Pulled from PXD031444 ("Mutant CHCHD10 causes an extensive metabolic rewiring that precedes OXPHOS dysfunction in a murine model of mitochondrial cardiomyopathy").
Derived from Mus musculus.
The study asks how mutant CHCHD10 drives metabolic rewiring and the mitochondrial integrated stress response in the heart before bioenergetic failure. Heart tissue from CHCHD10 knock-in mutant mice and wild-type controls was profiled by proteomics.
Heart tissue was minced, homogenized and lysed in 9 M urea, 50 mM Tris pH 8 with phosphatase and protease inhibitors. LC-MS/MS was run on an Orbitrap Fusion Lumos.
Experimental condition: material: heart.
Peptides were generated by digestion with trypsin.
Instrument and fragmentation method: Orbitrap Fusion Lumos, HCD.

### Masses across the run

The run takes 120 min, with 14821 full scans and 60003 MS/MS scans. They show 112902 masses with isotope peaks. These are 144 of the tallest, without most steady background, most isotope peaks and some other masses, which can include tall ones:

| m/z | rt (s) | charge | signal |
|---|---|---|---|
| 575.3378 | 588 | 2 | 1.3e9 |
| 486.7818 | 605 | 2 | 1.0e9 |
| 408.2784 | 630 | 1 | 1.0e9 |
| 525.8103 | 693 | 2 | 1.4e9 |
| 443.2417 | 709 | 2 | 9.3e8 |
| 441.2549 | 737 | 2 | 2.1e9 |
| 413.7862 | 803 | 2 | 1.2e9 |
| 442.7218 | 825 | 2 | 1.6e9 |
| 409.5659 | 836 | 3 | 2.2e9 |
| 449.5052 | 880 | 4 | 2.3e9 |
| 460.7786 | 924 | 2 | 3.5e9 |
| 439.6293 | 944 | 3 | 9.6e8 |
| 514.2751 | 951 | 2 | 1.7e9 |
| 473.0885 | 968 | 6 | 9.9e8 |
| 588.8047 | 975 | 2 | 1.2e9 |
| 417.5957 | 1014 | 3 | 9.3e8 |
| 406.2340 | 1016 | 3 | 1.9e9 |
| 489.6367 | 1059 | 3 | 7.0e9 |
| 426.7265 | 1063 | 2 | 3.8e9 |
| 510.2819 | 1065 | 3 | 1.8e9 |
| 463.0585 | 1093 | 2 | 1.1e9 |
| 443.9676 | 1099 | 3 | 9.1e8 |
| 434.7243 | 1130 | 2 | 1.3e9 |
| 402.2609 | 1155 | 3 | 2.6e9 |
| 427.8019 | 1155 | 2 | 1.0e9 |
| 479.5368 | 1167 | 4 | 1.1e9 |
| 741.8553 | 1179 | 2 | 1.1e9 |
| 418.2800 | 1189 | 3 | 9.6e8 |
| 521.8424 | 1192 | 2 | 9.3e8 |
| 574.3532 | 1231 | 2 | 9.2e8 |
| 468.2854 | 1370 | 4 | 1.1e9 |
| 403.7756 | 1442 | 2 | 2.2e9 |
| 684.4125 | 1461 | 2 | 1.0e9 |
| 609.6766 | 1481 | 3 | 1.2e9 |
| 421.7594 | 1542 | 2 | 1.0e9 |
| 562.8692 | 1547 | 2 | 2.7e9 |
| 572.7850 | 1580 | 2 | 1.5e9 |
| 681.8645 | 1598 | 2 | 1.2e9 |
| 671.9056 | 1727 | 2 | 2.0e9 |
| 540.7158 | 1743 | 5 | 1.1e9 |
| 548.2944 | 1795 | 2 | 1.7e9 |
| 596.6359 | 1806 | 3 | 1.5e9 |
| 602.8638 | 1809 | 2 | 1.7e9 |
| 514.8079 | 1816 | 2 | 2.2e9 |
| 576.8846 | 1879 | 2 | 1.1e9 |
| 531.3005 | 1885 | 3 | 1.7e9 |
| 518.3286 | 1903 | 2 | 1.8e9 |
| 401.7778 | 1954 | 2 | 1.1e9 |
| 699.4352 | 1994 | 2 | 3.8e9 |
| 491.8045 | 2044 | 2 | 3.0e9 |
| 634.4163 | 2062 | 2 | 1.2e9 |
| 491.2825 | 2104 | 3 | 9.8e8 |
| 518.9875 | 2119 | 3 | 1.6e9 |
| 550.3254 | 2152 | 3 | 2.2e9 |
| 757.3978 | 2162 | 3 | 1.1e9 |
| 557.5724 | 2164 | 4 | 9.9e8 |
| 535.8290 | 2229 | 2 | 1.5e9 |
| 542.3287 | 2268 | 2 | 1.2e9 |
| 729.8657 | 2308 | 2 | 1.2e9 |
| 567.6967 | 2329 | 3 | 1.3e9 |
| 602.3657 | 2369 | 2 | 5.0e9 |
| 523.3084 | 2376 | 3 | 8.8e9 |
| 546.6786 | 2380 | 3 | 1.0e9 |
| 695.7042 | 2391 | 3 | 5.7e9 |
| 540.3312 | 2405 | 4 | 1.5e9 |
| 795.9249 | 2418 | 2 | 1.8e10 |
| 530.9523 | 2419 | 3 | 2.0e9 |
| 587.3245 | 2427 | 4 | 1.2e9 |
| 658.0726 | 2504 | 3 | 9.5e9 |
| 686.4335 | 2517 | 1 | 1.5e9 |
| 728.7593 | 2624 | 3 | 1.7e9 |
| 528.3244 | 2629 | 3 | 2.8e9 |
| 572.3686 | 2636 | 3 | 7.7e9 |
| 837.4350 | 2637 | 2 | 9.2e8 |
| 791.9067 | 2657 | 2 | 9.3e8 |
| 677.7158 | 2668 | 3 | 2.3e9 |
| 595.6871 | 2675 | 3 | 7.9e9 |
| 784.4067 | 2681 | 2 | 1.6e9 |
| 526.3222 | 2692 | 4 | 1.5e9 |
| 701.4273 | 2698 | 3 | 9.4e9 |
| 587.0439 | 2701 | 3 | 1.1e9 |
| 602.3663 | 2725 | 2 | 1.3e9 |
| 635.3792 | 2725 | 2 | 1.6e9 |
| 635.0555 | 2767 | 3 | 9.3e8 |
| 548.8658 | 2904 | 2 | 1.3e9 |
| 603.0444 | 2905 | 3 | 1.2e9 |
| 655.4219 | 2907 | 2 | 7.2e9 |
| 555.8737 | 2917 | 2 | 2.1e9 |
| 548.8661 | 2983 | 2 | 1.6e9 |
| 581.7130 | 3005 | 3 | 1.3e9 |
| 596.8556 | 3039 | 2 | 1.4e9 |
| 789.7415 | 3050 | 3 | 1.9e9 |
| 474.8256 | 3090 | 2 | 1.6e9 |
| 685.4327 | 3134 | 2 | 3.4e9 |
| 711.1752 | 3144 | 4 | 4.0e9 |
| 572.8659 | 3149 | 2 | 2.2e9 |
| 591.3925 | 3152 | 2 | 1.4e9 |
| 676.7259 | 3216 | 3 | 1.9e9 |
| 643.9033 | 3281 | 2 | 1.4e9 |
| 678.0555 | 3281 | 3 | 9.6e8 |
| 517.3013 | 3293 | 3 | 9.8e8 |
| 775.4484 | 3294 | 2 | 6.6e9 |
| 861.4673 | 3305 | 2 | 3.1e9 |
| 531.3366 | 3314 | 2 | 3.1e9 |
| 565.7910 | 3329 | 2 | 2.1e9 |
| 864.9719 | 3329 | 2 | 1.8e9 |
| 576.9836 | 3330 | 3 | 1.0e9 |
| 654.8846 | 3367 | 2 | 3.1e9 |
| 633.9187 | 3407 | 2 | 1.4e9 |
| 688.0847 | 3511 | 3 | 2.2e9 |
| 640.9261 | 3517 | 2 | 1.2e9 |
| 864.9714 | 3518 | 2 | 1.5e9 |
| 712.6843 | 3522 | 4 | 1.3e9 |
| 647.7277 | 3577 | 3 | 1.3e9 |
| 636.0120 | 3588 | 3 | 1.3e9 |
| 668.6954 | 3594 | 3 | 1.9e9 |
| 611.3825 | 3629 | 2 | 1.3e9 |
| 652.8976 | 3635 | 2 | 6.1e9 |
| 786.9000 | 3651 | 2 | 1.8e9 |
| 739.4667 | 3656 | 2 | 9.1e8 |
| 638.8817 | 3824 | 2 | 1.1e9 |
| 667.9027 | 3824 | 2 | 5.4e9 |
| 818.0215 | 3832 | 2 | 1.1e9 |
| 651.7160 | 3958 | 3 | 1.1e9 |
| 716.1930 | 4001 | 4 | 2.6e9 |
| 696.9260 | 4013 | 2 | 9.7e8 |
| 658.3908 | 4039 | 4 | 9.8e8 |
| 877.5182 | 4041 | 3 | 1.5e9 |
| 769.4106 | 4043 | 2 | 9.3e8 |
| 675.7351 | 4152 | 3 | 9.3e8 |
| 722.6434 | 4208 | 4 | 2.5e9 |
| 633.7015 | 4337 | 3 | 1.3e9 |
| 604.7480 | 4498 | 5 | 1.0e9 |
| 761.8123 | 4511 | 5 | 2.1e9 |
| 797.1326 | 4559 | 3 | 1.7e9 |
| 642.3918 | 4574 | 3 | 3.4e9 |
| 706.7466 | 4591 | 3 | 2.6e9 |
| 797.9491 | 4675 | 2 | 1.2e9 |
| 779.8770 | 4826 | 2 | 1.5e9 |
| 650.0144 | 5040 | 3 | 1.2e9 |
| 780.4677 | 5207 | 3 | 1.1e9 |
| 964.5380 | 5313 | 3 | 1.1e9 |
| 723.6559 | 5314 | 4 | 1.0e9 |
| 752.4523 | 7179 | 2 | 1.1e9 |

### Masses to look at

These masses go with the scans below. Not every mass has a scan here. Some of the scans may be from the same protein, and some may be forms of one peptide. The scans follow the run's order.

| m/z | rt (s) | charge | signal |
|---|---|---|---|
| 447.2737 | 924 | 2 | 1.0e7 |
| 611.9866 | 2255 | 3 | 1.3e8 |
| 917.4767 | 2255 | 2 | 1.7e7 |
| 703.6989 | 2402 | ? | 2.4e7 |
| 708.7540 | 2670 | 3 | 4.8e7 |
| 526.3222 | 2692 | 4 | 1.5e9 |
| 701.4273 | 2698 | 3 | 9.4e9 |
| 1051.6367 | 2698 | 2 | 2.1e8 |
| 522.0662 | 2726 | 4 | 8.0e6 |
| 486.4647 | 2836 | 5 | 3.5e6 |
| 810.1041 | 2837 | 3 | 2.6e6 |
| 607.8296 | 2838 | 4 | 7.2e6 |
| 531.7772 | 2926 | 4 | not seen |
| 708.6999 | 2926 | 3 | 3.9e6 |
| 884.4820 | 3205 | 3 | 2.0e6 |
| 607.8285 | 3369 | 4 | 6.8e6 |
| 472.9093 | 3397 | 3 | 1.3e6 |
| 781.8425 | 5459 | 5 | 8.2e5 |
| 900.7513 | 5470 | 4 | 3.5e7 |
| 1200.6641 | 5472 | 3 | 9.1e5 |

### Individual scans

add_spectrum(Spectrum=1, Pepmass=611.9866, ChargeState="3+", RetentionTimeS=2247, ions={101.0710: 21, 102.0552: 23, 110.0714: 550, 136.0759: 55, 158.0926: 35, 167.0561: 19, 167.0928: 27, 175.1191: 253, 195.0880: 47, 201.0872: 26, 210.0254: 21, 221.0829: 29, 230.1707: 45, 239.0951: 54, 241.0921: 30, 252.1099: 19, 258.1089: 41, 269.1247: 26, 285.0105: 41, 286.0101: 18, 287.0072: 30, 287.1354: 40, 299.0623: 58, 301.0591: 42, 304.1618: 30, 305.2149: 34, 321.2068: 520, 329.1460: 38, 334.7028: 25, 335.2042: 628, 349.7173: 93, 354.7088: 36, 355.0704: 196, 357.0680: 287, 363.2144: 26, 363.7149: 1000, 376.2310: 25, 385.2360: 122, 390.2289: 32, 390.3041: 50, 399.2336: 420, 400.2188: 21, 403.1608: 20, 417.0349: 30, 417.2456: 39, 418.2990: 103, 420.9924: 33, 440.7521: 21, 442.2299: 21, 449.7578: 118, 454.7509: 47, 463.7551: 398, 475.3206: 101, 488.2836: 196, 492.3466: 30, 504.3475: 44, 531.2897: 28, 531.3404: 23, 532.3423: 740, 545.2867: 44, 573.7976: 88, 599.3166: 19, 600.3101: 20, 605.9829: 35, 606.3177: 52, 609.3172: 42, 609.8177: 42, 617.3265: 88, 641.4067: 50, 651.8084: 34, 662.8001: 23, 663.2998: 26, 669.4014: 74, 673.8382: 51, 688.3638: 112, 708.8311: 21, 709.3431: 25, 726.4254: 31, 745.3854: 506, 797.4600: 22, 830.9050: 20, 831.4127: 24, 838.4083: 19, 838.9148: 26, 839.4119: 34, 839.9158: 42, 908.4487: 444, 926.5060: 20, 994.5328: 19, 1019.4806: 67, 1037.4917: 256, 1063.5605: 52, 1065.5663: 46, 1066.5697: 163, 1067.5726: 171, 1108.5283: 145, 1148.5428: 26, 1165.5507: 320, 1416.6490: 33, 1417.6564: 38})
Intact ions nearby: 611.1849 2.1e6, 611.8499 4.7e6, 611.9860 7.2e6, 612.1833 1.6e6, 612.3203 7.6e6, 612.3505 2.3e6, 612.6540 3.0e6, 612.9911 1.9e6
ID: (+304.21)-IGGHGAEYGAEALER
ID confidence: secure
Protein: Alpha globin 1 (Hba-a1, Q91VB8)
Matched peaks: y1 (175.1191) | y2 (304.1618) | y3 (417.2456) | y4 (488.2836) | y5 (617.3265) | y6 (688.3638) | y7 (745.3854) | y8 (908.4487) | y9 (1037.4917) | y10 (1108.5283) | y11 (1165.5507) | y12 2+ (651.8084) | y14 (1416.6490) | y14 2+ (708.8311) | b1 (418.2990) | b2 (475.3206) | b3 (532.3423) | b4 (669.4014) | b4 2+ (335.2042) | b5 (726.4254) | b5 2+ (363.7149) | b6 (797.4600) | b6 2+ (399.2336) | b7 (926.5060) | b7 2+ (463.7551) | b8 2+ (545.2867) | b9 2+ (573.7976) | b10 2+ (609.3172) | b11 2+ (673.8382) | y1-NH3 (158.0926) | y2-NH3 (287.1354) | y3-NH3 (400.2188) | y5-H2O (599.3166) | y9-H2O (1019.4806) | b5-H2O 2+ (354.7088) | b6-H2O 2+ (390.2289) | b7-H2O 2+ (454.7509) | a1 (390.3041) | a3 (504.3475) | a4 (641.4067) | p-H2O 3+ (605.9829) | int(GH-CO) (167.0928) | int(GH) (195.0880) | int(AE) (201.0872) | int(GGH) (252.1099) | int(GAE) (258.1089) | int(GAEA) (329.1460) | immonium E (102.0552) | immonium H (110.0714) | immonium Y (136.0759) | intact tag (305.2149) | p-H2O 3+ isotope (606.3177) | b10 2+ isotope (609.8177) | y14 isotope (1417.6564)

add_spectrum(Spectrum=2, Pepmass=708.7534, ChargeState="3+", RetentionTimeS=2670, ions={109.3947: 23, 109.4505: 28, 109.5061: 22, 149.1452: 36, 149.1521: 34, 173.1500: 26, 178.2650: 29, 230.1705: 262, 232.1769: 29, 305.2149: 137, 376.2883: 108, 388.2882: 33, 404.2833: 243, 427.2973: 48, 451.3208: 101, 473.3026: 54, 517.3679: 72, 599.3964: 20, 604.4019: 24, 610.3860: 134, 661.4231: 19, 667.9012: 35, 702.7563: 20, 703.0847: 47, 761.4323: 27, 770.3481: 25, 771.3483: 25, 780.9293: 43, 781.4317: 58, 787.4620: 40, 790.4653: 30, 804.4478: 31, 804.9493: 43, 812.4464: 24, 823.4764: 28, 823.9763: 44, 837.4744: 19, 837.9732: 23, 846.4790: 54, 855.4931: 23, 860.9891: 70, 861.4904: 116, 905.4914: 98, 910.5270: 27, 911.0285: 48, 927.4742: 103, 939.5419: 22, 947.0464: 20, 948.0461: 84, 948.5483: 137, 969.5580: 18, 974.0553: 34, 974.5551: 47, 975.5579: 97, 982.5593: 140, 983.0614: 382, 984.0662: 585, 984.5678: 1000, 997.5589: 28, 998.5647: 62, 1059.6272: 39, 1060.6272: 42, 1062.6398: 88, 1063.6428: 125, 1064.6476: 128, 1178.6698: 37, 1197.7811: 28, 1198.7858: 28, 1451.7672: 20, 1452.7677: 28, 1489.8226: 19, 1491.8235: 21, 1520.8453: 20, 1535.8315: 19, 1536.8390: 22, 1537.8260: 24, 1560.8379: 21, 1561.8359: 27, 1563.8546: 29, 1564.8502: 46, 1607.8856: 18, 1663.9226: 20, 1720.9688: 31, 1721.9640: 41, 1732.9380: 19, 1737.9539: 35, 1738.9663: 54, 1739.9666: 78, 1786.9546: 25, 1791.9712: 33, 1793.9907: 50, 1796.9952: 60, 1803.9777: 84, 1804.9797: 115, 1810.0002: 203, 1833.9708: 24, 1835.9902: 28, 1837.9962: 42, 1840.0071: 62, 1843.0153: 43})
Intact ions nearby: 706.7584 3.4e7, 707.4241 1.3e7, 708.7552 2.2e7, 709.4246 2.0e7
ID: (+304.21)-VLSGEDK(+304.21)SNIK(+304.21) + a sodium ion in place of a proton (+21.982 Da) (site open)
ID confidence: probable
Protein: Alpha globin 1 (Hba-a1, Q91VB8)
Matched peaks: y1 (451.3208) | y5 (1197.7811) | y5 2+ (599.3964) | y6 2+ (667.9012) | y8 (1520.8453) | y9 (1607.8856) | y9 2+ (804.4478) | y10 (1720.9688) | y10 2+ (860.9891) | b1 (404.2833) | b2 (517.3679) | b3 (604.4019) | b4 (661.4231) | b5 (790.4653) | b6 (927.4742) | b9 (1560.8379) | b9 2+ (780.9293) | b10 2+ (837.4744) | a1 (376.2883) | p-H2O 3+ (702.7563) | p-NH3 3+ (703.0847) | intact tag (305.2149) | b9 2+ isotope (781.4317) | y9 2+ isotope (804.9493) | b10 2+ isotope (837.9732) | y10 2+ isotope (861.4904) | y5 isotope (1198.7858) | b9 isotope (1561.8359) | y10 isotope (1721.9640)

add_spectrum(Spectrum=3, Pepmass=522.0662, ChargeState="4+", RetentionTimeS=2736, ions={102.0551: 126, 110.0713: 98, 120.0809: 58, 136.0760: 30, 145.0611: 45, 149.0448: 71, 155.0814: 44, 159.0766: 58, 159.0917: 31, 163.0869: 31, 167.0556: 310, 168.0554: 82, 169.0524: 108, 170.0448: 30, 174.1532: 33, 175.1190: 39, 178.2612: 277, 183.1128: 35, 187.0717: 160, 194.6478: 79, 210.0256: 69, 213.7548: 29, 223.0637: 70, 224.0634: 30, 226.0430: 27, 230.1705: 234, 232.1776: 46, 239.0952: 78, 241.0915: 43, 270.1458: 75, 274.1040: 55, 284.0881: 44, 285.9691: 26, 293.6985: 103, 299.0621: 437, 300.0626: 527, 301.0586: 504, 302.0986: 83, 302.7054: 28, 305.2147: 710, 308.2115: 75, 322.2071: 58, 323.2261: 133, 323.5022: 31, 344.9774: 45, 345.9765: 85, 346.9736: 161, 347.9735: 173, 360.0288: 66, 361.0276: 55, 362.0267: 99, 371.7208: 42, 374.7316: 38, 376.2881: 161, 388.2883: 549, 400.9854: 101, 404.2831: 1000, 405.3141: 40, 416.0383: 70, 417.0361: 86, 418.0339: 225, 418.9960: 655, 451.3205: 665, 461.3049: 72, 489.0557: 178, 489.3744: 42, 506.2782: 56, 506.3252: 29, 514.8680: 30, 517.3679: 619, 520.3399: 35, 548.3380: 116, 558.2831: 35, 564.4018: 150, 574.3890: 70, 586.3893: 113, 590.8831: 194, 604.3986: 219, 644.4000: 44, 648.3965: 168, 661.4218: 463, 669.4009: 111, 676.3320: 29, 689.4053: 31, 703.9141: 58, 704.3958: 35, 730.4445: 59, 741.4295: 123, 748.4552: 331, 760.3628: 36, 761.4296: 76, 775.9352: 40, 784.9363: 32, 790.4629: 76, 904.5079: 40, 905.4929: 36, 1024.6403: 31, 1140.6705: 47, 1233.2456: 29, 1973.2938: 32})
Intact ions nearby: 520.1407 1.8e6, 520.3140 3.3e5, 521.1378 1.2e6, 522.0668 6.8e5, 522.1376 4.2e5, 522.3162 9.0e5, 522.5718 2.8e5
Compared with scan 2, the neutral mass is about 39.00 Da lighter. Recurring here: scan 2's b1, b2, b3, b4, b5 and y1. Moved by the same mass, divided by the ion's charge: scan 2's b9 2+ to 761.4296, y6 2+ to 648.3965, y9 2+ to 784.9363.
ID: (+304.21)-VLSGEDK(+304.21)SN(-17.03)IK(+304.21)
ID confidence: favoured
Protein: Alpha globin 1 (Hba-a1, Q91VB8), if the peptide is right
Matched peaks: y1 (451.3205) | y2 (564.4018) | y4 (748.4552) | y4 2+ (374.7316) | y5 2+ (590.8831) | y6 2+ (648.3965) | y8 2+ (741.4295) | y9 2+ (784.9363) | b1 (404.2831) | b2 (517.3679) | b3 (604.3986) | b4 (661.4218) | b5 (790.4629) | b6 (905.4929) | b7 2+ (669.4009) | b9 2+ (761.4296) | y3-NH3 (644.4000) | y4-H2O (730.4445) | y9-H2O 2+ (775.9352) | b3-H2O (586.3893) | b8-H2O 2+ (703.9141) | b8-NH3 2+ (704.3958) | a1 (376.2881) | a2 (489.3744) | int(SGE) (274.1040) | int(GED-H2O) (284.0881) | int(GED) (302.0986) | immonium E (102.0551) | intact tag (305.2147)

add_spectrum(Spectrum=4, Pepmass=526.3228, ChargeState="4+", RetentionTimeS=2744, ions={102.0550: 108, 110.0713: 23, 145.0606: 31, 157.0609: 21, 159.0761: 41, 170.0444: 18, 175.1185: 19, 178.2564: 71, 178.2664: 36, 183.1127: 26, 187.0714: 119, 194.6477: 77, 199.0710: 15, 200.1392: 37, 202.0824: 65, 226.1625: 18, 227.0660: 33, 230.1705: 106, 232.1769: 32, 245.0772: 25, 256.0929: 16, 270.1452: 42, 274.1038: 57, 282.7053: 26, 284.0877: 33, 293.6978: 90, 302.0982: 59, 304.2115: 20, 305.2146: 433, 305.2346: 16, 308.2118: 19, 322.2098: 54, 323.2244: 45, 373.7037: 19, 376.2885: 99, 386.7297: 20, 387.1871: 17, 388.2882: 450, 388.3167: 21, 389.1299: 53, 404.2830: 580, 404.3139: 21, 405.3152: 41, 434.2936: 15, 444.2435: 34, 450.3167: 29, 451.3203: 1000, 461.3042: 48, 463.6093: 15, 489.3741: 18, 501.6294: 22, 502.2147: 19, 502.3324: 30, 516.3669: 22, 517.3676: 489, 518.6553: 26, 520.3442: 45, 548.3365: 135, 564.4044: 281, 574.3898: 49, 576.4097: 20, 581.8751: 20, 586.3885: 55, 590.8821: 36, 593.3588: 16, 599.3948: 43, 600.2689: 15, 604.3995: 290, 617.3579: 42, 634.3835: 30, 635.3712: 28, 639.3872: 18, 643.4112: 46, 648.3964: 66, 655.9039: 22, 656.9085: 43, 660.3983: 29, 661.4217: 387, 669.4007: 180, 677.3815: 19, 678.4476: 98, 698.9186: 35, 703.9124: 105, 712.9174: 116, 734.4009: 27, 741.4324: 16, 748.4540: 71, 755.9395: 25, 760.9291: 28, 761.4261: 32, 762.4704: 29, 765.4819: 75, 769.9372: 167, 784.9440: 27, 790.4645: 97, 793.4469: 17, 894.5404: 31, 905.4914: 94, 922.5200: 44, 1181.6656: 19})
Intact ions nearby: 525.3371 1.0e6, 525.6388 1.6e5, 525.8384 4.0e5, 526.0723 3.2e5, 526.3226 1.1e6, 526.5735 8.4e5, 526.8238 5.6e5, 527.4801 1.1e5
Relative to scan 2, the neutral mass is about 21.98 Da lighter. The peaks in common include scan 2's b1, b2, b3, b4, b5, y1 and y5 2+. Shifted by that mass, divided by the ion's charge: that scan's b6 to 905.4914, b9 2+ to 769.9372, y6 2+ to 656.9085.
ID: (+304.21)-VLSGEDK(+304.21)SNIK(+304.21)
ID confidence: secure
Protein: Alpha globin 1 (Hba-a1, Q91VB8)
Matched peaks: y1 (451.3203) | y1 2+ (226.1625) | y2 (564.4044) | y2 2+ (282.7053) | y3 (678.4476) | y4 (765.4819) | y5 2+ (599.3948) | y6 2+ (656.9085) | b1 (404.2830) | b2 (517.3676) | b3 (604.3995) | b4 (661.4217) | b5 (790.4645) | b6 (905.4914) | b7 2+ (669.4007) | b8 2+ (712.9174) | b9 2+ (769.9372) | y1-NH3 (434.2936) | y4-NH3 (748.4540) | y5-NH3 2+ (590.8821) | y6-NH3 2+ (648.3964) | y8-NH3 2+ (741.4324) | y9-NH3 2+ (784.9440) | b3-H2O (586.3885) | b4-H2O (643.4112) | b7-H2O 2+ (660.3983) | b8-H2O 2+ (703.9124) | b9-H2O 2+ (760.9291) | b9-NH3 2+ (761.4261) | a1 (376.2885) | a2 (489.3741) | a3 (576.4097) | a5 (762.4704) | int(SG) (145.0606) | int(GE-CO) (159.0761) | int(GE) (187.0714) | int(SN) (202.0824) | int(ED-H2O) (227.0660) | int(ED) (245.0772) | int(SGE-H2O) (256.0929) | int(SGE) (274.1038) | int(GED-H2O) (284.0877) | int(GED) (302.0982) | int(LSGE) (387.1871) | int(SGED) (389.1299) | int(K(+304.21)S-H2O) (502.3324) | int(K(+304.21)S) (520.3442) | int(DK(+304.21)) (548.3365) | int(DK(+304.21)S-H2O) (617.3579) | int(K(+304.21)SN) (634.3835) | int(DK(+304.21)S) (635.3712) | int(EDK(+304.21)) (677.3815) | int(GEDK(+304.21)) (734.4009) | immonium E (102.0550) | intact tag (305.2146)

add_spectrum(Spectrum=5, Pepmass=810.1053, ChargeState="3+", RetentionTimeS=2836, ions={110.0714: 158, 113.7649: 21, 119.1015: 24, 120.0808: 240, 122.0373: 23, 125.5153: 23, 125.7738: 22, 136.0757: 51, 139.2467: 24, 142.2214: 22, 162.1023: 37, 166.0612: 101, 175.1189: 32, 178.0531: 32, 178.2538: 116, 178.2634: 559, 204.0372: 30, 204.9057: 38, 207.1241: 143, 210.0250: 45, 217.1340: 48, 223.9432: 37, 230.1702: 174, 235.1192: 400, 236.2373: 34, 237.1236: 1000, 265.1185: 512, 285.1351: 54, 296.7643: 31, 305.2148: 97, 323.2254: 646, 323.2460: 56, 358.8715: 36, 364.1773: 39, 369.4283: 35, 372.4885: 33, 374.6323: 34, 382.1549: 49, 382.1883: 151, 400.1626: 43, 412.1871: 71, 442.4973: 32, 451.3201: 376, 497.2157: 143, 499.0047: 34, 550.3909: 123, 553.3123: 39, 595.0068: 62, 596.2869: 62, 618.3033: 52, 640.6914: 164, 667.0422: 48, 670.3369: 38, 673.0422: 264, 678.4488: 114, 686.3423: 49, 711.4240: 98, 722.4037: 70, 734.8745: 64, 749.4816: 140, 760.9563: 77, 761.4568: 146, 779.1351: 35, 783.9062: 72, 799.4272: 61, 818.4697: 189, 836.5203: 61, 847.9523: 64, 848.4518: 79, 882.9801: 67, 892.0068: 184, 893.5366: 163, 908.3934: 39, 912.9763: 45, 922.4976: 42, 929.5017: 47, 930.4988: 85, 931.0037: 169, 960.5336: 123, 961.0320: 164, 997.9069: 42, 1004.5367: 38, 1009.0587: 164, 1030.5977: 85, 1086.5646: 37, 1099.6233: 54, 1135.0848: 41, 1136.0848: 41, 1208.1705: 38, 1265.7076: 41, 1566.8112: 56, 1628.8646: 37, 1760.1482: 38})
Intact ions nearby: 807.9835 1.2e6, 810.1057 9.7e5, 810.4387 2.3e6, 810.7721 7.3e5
ID: (+304.21)-TYFPHFDVSHGSAQVK(+304.21)
ID confidence: secure
Protein: Alpha globin 1 (Hba-a1, Q91VB8)
Matched peaks: y1 (451.3201) | y2 (550.3909) | y3 (678.4488) | y4 (749.4816) | y5 (836.5203) | y6 (893.5366) | y7 (1030.5977) | y14 2+ (930.4988) | y8-H2O (1099.6233) | y12-H2O 2+ (799.4272) | y13-H2O 2+ (847.9523) | y13-NH3 2+ (848.4518) | immonium H (110.0714) | immonium F (120.0808) | immonium Y (136.0757) | intact tag (305.2148) | y14 2+ isotope (931.0037)

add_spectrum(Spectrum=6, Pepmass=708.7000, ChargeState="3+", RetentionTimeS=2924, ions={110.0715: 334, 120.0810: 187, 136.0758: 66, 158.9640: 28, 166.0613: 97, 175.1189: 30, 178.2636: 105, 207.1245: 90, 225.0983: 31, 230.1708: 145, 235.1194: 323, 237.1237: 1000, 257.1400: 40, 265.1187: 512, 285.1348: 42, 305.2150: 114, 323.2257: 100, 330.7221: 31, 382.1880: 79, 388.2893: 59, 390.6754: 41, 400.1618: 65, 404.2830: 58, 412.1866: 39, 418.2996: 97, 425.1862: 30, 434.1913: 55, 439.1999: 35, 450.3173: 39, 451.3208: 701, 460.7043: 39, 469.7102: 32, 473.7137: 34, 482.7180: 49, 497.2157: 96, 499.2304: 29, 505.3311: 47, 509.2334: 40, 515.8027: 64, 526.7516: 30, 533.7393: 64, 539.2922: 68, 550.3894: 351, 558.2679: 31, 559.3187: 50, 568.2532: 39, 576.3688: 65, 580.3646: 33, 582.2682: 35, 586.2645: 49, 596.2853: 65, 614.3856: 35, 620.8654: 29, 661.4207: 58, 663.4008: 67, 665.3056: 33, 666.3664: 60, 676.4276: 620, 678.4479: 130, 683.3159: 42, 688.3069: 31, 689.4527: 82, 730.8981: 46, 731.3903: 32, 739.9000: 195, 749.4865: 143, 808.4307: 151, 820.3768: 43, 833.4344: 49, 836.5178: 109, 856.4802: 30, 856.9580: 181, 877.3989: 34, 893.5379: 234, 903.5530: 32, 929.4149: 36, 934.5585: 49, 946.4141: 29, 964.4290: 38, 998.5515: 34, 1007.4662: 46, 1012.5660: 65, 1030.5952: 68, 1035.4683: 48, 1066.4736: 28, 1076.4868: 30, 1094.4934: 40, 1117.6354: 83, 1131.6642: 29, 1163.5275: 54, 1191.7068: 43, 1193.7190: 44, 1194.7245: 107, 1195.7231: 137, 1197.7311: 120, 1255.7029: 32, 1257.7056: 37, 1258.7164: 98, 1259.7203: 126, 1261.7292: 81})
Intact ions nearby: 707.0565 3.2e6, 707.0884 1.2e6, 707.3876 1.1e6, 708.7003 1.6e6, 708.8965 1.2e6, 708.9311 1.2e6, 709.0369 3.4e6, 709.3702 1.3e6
Compared with scan 5, the neutral mass is about 304.22 Da lighter. Shared peaks include scan 5's y1, y2, y3, y4, y5, y6 and y7.
ID: TYFPHFDVSHGSAQVK(+304.21)
ID confidence: secure
Protein: Alpha globin 1 (Hba-a1, Q91VB8)
Matched peaks: y1 (451.3208) | y2 (550.3894) | y3 (678.4479) | y4 (749.4865) | y5 (836.5178) | y6 (893.5379) | y7 (1030.5952) | y7 2+ (515.8027) | y8 (1117.6354) | y8 2+ (559.3187) | y10 2+ (666.3664) | y11 2+ (739.9000) | y12 2+ (808.4307) | y13 2+ (856.9580) | b2 (265.1187) | b3 (412.1866) | b8 (1007.4662) | b9 (1094.4934) | b12 2+ (688.3069) | y3-NH3 (661.4207) | y11-H2O 2+ (730.8981) | y11-NH3 2+ (731.3903) | b9-H2O (1076.4868) | a2 (237.1237) | int(PH-CO) (207.1245) | int(SH) (225.0983) | int(PH) (235.1194) | int(HF-CO) (257.1400) | int(HF) (285.1348) | int(FPH) (382.1880) | int(HFD) (400.1618) | int(PHFD) (497.2157) | int(HFDV) (499.2304) | int(PHFDV) (596.2853) | int(PHFDVS) (683.3159) | immonium H (110.0715) | immonium F (120.0810) | immonium Y (136.0758) | intact tag (305.2150)

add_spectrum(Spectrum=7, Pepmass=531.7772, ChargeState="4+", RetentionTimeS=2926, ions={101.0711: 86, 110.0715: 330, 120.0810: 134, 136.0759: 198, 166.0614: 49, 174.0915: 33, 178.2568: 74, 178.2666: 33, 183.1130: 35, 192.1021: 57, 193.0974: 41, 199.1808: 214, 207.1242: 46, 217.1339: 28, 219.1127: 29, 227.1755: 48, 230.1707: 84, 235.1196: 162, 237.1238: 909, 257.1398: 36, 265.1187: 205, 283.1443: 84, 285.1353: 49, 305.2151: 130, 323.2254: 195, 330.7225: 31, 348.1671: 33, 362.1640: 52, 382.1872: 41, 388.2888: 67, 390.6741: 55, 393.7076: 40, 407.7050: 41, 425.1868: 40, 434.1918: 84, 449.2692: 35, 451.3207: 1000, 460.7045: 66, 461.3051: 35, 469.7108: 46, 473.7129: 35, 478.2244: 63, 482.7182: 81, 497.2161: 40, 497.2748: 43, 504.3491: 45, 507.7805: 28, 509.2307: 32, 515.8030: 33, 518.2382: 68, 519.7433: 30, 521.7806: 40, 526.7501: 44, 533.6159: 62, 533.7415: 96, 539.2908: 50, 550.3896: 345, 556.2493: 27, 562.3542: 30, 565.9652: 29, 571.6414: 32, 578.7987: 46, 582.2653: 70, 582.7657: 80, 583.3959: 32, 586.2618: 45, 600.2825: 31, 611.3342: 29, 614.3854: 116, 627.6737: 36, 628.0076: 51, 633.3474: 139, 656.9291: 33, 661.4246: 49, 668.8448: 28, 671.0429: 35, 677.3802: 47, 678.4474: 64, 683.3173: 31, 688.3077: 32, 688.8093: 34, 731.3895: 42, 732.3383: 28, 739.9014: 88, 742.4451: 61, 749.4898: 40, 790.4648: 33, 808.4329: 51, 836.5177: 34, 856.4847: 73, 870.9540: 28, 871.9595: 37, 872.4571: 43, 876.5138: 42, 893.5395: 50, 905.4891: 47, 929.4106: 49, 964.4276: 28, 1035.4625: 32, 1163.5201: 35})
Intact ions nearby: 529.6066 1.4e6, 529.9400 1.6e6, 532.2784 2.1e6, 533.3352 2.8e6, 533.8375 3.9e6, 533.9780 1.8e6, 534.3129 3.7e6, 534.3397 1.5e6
Same neutral mass as scan 6, in a different charge state and at about the same time. Recurring here: scan 6's y2, y3, y4, y5, y6, y7 2+, y11 2+ and y12 2+.
ID: TYFPHFDVSHGSAQVK(+304.21)
ID confidence: secure
Protein: Alpha globin 1 (Hba-a1, Q91VB8)
Matched peaks: y1 (451.3207) | y2 (550.3896) | y3 (678.4474) | y4 (749.4898) | y5 (836.5177) | y6 (893.5395) | y7 2+ (515.8030) | y11 2+ (739.9014) | y12 2+ (808.4329) | y12 3+ (539.2908) | y13 3+ (571.6414) | b2 (265.1187) | b12 2+ (688.3077) | y3-NH3 (661.4246) | y6-NH3 (876.5138) | y11-NH3 2+ (731.3895) | a2 (237.1238) | int(PH-CO) (207.1242) | int(PH) (235.1196) | int(HF-CO) (257.1398) | int(HF) (285.1353) | int(FPH) (382.1872) | int(PHFD) (497.2161) | int(PHFDVS) (683.3173) | immonium Q (101.0711) | immonium H (110.0715) | immonium F (120.0810) | immonium Y (136.0759) | intact tag (305.2151) | b12 2+ isotope (688.8093)

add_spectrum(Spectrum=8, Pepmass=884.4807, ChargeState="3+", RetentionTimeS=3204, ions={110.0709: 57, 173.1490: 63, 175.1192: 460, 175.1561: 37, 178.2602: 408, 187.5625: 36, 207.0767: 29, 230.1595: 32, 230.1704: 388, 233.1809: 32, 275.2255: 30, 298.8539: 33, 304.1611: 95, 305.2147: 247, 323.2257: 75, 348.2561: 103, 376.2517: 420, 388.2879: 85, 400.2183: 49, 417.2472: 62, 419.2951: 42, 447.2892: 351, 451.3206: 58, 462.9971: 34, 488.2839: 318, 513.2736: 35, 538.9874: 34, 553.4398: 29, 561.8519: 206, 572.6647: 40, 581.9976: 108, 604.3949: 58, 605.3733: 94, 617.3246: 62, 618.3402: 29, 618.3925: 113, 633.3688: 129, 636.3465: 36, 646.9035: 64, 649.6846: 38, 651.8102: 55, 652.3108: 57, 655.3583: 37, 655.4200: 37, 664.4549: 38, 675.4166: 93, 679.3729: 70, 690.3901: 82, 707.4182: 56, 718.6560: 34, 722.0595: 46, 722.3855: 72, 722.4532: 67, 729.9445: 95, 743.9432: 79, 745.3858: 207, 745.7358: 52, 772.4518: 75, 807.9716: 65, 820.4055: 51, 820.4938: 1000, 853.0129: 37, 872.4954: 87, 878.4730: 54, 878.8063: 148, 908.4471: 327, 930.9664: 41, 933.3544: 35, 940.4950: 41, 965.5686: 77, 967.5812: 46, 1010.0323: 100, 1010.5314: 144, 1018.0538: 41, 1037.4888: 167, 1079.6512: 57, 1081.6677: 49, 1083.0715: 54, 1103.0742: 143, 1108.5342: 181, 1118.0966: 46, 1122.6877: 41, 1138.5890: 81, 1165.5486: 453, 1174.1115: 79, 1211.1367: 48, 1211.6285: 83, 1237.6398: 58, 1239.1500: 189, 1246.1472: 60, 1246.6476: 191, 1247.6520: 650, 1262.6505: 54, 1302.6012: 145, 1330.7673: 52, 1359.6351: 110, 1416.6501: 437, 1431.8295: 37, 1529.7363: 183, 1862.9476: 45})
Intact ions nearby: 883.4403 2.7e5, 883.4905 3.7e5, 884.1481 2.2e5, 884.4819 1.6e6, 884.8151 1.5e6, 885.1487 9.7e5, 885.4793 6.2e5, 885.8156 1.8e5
Relative to scan 1, this peptide measures about 817.48 Da heavier. Shared peaks include scan 1's y5, y7, y8, y9, y10, y11, y12 2+ and y14. Moved by the same mass, divided by the ion's charge: that scan's b4 2+ to 743.9432 (b9 2+ here), b5 2+ to 772.4518 (b10 2+ here), b6 2+ to 807.9716 (b11 2+ here), b7 2+ to 872.4954 (b12 2+ here), b10 2+ to 1018.0538 (b15 2+ here).
ID: (+304.21)-AAWGK(+304.21)IGGHGAEYGAEALER
ID confidence: secure
Protein: Alpha globin 1 (Hba-a1, Q91VB8)
Matched peaks: y1 (175.1192) | y2 (304.1611) | y3 (417.2472) | y4 (488.2839) | y5 (617.3246) | y7 (745.3858) | y8 (908.4471) | y9 (1037.4888) | y10 (1108.5342) | y11 (1165.5486) | y12 (1302.6012) | y12 2+ (651.8102) | y13 (1359.6351) | y14 (1416.6501) | y15 (1529.7363) | y17 2+ (1010.0323) | y18 2+ (1103.0742) | y19 2+ (1138.5890) | b1 (376.2517) | b2 (447.2892) | b3 (633.3688) | b4 (690.3901) | b5 (1122.6877) | b5 2+ (561.8519) | b6 2+ (618.3925) | b7 2+ (646.9035) | b8 2+ (675.4166) | b9 2+ (743.9432) | b10 2+ (772.4518) | b11 2+ (807.9716) | b12 2+ (872.4954) | b15 2+ (1018.0538) | b17 2+ (1118.0966) | b19 2+ (1239.1500) | y3-NH3 (400.2183) | a1 (348.2561) | a2 (419.2951) | a3 (605.3733) | p-H2O 3+ (878.4730) | p-NH3 3+ (878.8063) | immonium H (110.0709) | intact tag (305.2147) | y12 2+ isotope (652.3108) | y17 2+ isotope (1010.5314)

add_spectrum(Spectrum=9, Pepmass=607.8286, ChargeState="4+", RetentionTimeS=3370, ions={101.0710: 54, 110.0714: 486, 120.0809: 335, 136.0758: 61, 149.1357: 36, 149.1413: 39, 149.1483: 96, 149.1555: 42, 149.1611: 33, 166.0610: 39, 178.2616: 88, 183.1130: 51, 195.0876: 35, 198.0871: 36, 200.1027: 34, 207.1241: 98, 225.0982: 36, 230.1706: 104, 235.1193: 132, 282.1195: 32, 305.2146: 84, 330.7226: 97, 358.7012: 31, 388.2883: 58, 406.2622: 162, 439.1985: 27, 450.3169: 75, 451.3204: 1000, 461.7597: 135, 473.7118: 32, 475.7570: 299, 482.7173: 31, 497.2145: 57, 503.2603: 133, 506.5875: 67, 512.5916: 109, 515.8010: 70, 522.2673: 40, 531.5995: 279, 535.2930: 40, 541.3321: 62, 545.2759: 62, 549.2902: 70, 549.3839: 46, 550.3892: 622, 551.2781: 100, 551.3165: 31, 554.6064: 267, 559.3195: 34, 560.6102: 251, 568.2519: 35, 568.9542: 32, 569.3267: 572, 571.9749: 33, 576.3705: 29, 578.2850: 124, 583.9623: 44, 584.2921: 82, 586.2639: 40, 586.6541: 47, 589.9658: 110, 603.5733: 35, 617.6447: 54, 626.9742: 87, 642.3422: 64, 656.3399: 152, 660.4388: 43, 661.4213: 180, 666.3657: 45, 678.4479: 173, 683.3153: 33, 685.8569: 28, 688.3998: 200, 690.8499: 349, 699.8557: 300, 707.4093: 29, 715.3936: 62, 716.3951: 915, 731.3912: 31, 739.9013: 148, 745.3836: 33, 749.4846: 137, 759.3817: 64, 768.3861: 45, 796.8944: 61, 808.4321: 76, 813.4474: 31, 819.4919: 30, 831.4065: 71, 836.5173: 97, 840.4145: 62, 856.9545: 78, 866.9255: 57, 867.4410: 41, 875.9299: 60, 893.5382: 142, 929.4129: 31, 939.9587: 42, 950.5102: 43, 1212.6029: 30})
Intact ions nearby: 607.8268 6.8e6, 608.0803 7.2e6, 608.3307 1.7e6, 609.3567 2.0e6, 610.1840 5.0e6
The same neutral mass as scan 5, in a different charge state, but 9 min later. The peaks in common include scan 5's y1, y2, y3, y4, y5 and y6.
ID: (+304.21)-TYFPHFDVSHGSAQVK(+304.21)
ID confidence: secure
Protein: Alpha globin 1 (Hba-a1, Q91VB8)
Matched peaks: y1 (451.3204) | y2 (550.3892) | y3 (678.4479) | y4 (749.4846) | y5 (836.5173) | y6 (893.5382) | y7 2+ (515.8010) | y8 2+ (559.3195) | y10 2+ (666.3657) | y11 2+ (739.9013) | y12 2+ (808.4321) | y13 2+ (856.9545) | b1 (406.2622) | b2 (569.3267) | b3 (716.3951) | b4 (813.4474) | b5 (950.5102) | b5 2+ (475.7570) | b6 2+ (549.2902) | b7 (1212.6029) | b8 2+ (656.3399) | b9 2+ (699.8557) | b10 2+ (768.3861) | b10 3+ (512.5916) | b11 2+ (796.8944) | b11 3+ (531.5995) | b12 2+ (840.4145) | b12 3+ (560.6102) | b13 2+ (875.9299) | b13 3+ (584.2921) | b14 2+ (939.9587) | b14 3+ (626.9742) | y3-H2O (660.4388) | y3-NH3 (661.4213) | y5-NH3 (819.4919) | y11-NH3 2+ (731.3912) | b2-H2O (551.3165) | b9-H2O 2+ (690.8499) | b10-H2O 2+ (759.3817) | b12-H2O 2+ (831.4065) | b13-H2O 2+ (866.9255) | a2 (541.3321) | a3 (688.3998) | p-NH3 4+ (603.5733) | int(HG) (195.0876) | int(AQ) (200.1027) | int(PH-CO) (207.1241) | int(SH) (225.0982) | int(PH) (235.1193) | int(SHG) (282.1195) | int(PHFD) (497.2145) | int(PHFDVS) (683.3153) | immonium Q (101.0710) | immonium H (110.0714) | immonium F (120.0809) | immonium Y (136.0758) | intact tag (305.2146)

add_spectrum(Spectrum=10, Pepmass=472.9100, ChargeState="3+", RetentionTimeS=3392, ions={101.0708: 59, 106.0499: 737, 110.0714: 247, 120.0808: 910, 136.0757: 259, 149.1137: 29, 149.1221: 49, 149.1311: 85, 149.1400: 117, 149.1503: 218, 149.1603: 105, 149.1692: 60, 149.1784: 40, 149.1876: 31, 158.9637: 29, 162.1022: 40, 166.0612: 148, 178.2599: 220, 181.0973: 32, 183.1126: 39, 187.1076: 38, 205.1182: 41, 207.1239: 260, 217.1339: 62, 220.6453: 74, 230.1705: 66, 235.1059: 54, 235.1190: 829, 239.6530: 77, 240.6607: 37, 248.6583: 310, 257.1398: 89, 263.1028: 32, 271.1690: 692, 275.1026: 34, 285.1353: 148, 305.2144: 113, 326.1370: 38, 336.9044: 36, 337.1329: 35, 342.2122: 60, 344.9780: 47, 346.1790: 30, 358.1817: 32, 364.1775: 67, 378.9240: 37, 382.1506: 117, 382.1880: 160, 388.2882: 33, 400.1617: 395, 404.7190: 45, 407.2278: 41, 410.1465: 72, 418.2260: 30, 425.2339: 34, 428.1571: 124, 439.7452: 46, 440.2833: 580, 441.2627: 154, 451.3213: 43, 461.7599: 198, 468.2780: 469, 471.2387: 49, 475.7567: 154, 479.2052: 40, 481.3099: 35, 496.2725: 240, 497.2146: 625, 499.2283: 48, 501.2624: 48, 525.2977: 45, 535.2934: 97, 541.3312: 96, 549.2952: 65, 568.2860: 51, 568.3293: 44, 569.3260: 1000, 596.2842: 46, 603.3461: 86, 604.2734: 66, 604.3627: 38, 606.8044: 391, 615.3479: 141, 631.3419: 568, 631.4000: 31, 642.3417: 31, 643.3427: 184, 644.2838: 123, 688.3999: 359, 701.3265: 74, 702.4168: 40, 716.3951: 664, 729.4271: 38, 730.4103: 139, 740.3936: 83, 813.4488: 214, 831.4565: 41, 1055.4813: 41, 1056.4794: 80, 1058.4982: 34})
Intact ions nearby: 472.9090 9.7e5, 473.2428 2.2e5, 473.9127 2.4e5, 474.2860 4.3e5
Compared with scan 9, this peptide measures about 1011.58 Da lighter. Shared peaks include that scan's b2, b3, b4, b5 2+ and b6 2+.
ID: (+304.21)-TYFPHFDVS
ID confidence: probable
Protein: Alpha globin 1 (Hba-a1, Q91VB8)
Matched peaks: y1 (106.0499) | y2 (205.1182) | y5 (604.2734) | y6 (701.3265) | b2 (569.3260) | b3 (716.3951) | b4 (813.4488) | b5 2+ (475.7567) | b6 2+ (549.2952) | b7 2+ (606.8044) | y2-H2O (187.1076) | a2 (541.3312) | a3 (688.3999) | int(FPH) (382.1880) | int(HFD) (400.1617) | int(PHFD) (497.2146) | int(HFDV) (499.2283) | int(PHFDV) (596.2842) | immonium H (110.0714) | immonium F (120.0808) | immonium Y (136.0757) | intact tag (305.2144)

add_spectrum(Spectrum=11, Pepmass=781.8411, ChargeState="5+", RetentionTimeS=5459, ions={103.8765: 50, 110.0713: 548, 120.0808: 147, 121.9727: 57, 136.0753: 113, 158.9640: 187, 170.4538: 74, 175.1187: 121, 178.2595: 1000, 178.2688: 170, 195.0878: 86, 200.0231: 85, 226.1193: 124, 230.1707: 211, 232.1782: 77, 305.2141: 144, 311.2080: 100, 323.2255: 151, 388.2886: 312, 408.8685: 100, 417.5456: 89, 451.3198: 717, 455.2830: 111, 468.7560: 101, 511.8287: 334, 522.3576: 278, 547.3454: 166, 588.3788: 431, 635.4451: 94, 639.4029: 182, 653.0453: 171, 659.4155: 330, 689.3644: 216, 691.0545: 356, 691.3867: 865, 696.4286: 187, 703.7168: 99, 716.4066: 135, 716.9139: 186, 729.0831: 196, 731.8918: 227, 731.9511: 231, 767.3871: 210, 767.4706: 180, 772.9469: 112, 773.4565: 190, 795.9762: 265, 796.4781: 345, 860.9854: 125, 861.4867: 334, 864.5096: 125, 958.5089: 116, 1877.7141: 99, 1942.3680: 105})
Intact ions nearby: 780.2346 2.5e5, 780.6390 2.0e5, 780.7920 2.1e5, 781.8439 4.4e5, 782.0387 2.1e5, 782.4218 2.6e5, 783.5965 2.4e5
ID: (+304.21)-K(+304.21)VADALANAAGHLDDLPGALSALSDLHAHK(+304.21) selected as M+1
ID confidence: probable
Protein: Alpha globin 1 (Hba-a1, Q91VB8)
Matched peaks: y1 (451.3198) | y2 (588.3788) | y3 (659.4155) | y4 (796.4781) | y5 2+ (455.2830) | y14 2+ (860.9854) | b4 2+ (511.8287) | b5 2+ (547.3454) | b7 2+ (639.4029) | b8 2+ (696.4286) | b9 2+ (731.9511) | b10 2+ (767.4706) | b11 2+ (795.9762) | b12 2+ (864.5096) | b15 3+ (691.0545) | int(PGA) (226.1193) | immonium H (110.0713) | intact tag (305.2141) | b15 3+ isotope (691.3867) | y14 2+ isotope (861.4867)

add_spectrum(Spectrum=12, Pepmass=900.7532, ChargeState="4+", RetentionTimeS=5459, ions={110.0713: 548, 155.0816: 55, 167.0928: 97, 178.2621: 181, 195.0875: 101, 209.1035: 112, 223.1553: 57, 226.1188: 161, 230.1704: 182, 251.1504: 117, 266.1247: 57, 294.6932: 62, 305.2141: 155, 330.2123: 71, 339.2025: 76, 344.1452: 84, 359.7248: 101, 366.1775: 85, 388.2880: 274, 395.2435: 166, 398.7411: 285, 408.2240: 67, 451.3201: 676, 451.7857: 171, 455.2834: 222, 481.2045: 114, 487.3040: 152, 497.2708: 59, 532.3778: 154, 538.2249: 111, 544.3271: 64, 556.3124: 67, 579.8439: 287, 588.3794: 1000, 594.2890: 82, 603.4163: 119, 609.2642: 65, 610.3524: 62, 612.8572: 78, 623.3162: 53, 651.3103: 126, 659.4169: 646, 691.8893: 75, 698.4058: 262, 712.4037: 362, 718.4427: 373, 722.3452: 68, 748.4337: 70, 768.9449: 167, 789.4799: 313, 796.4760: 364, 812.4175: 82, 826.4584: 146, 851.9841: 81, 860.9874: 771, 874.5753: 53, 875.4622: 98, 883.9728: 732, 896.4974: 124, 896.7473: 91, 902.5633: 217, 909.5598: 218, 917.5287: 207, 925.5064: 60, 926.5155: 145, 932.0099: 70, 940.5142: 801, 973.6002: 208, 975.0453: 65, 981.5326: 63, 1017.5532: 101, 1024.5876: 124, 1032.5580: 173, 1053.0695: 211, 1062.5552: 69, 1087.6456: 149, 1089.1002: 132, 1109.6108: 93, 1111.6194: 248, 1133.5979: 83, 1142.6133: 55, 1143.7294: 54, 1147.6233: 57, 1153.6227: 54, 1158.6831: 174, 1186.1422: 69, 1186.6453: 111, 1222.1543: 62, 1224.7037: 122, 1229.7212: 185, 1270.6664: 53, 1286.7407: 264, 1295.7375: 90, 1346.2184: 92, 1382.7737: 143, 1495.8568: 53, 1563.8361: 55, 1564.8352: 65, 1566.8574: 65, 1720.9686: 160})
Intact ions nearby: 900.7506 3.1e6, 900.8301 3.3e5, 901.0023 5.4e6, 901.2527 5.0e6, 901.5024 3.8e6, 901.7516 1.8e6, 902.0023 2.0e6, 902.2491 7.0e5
ID: K(+304.21)VADALANAAGHLDDLPGALSALSDLHAHK(+304.21)
ID confidence: secure
Protein: Alpha globin 1 (Hba-a1, Q91VB8)
Matched peaks: y1 (451.3201) | y2 (588.3794) | y2 2+ (294.6932) | y3 (659.4169) | y3 2+ (330.2123) | y4 (796.4760) | y4 2+ (398.7411) | y5 (909.5598) | y5 2+ (455.2834) | y6 (1024.5876) | y7 (1111.6194) | y7 2+ (556.3124) | y8 (1224.7037) | y8 2+ (612.8572) | y9 (1295.7375) | y10 (1382.7737) | y10 2+ (691.8893) | y11 (1495.8568) | y11 2+ (748.4337) | y14 (1720.9686) | y14 2+ (860.9874) | y15 2+ (917.5287) | y16 2+ (975.0453) | y17 2+ (1032.5580) | y18 2+ (1089.1002) | y20 2+ (1186.1422) | b2 (532.3778) | b3 (603.4163) | b4 (718.4427) | b4 2+ (359.7248) | b5 (789.4799) | b5 2+ (395.2435) | b6 (902.5633) | b6 2+ (451.7857) | b7 (973.6002) | b7 2+ (487.3040) | b8 (1087.6456) | b8 2+ (544.3271) | b9 (1158.6831) | b9 2+ (579.8439) | b10 (1229.7212) | b11 (1286.7407) | b12 2+ (712.4037) | b13 2+ (768.9449) | b14 2+ (826.4584) | b15 2+ (883.9728) | b16 2+ (940.5142) | b18 2+ (1017.5532) | b19 2+ (1053.0695) | b20 2+ (1109.6108) | b25 2+ (1346.2184) | y14-H2O 2+ (851.9841) | b15-NH3 2+ (875.4622) | b16-NH3 2+ (932.0099) | a6 (874.5753) | p-NH3 4+ (896.4974) | int(PG) (155.0816) | int(GH-CO) (167.0928) | int(GH) (195.0875) | int(HA) (209.1035) | int(HL-CO) (223.1553) | int(PGA) (226.1188) | int(HL) (251.1504) | int(AGH) (266.1247) | int(LPGA) (339.2025) | int(LDD) (344.1452) | int(HLD) (366.1775) | int(HLDD) (481.2045) | int(PGALSA) (497.2708) | immonium H (110.0713) | intact tag (305.2141) | p-NH3 4+ isotope (896.7473) | y20 2+ isotope (1186.6453)

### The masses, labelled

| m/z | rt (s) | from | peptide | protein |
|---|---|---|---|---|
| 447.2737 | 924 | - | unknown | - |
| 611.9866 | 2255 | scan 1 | (+304.21)-IGGHGAEYGAEALER | Hba-a1 |
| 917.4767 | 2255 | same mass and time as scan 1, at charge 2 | (+304.21)-IGGHGAEYGAEALER | Hba-a1 |
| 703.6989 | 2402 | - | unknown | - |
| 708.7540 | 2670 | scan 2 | (+304.21)-VLSGEDK(+304.21)SNIK(+304.21) plus a sodium ion in place of a proton (+21.982 Da), site not determined | Hba-a1 |
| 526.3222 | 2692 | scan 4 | (+304.21)-VLSGEDK(+304.21)SNIK(+304.21) | Hba-a1 |
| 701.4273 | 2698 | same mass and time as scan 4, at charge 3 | (+304.21)-VLSGEDK(+304.21)SNIK(+304.21) | Hba-a1 |
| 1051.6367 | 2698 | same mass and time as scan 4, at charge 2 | (+304.21)-VLSGEDK(+304.21)SNIK(+304.21) | Hba-a1 |
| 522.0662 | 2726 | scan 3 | (+304.21)-VLSGEDK(+304.21)SN(-17.03)IK(+304.21) (uncertain) | Hba-a1, if the peptide is right |
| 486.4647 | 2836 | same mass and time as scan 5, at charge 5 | (+304.21)-TYFPHFDVSHGSAQVK(+304.21) | Hba-a1 |
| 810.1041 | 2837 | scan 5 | (+304.21)-TYFPHFDVSHGSAQVK(+304.21) | Hba-a1 |
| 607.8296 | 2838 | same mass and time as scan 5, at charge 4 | (+304.21)-TYFPHFDVSHGSAQVK(+304.21) | Hba-a1 |
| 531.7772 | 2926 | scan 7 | TYFPHFDVSHGSAQVK(+304.21) | Hba-a1 |
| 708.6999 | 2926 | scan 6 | TYFPHFDVSHGSAQVK(+304.21) | Hba-a1 |
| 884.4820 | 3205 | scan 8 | (+304.21)-AAWGK(+304.21)IGGHGAEYGAEALER | Hba-a1 |
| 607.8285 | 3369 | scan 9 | (+304.21)-TYFPHFDVSHGSAQVK(+304.21) | Hba-a1 |
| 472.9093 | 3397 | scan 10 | (+304.21)-TYFPHFDVS | Hba-a1 |
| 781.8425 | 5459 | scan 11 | (+304.21)-K(+304.21)VADALANAAGHLDDLPGALSALSDLHAHK(+304.21) selected as M+1 | Hba-a1 |
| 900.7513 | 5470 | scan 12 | K(+304.21)VADALANAAGHLDDLPGALSALSDLHAHK(+304.21) | Hba-a1 |
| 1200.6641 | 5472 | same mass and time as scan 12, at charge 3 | K(+304.21)VADALANAAGHLDDLPGALSALSDLHAHK(+304.21) | Hba-a1 |

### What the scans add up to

- Scans 1, 2, 4, 5, 6, 7, 8, 9, 10, 11 and 12: 6 peptides of Alpha globin 1 (Hba-a1, Q91VB8). These scans cover residues 2-32, 42-57 and 62-91 of its 142 residues. Scan 3 may belong here too.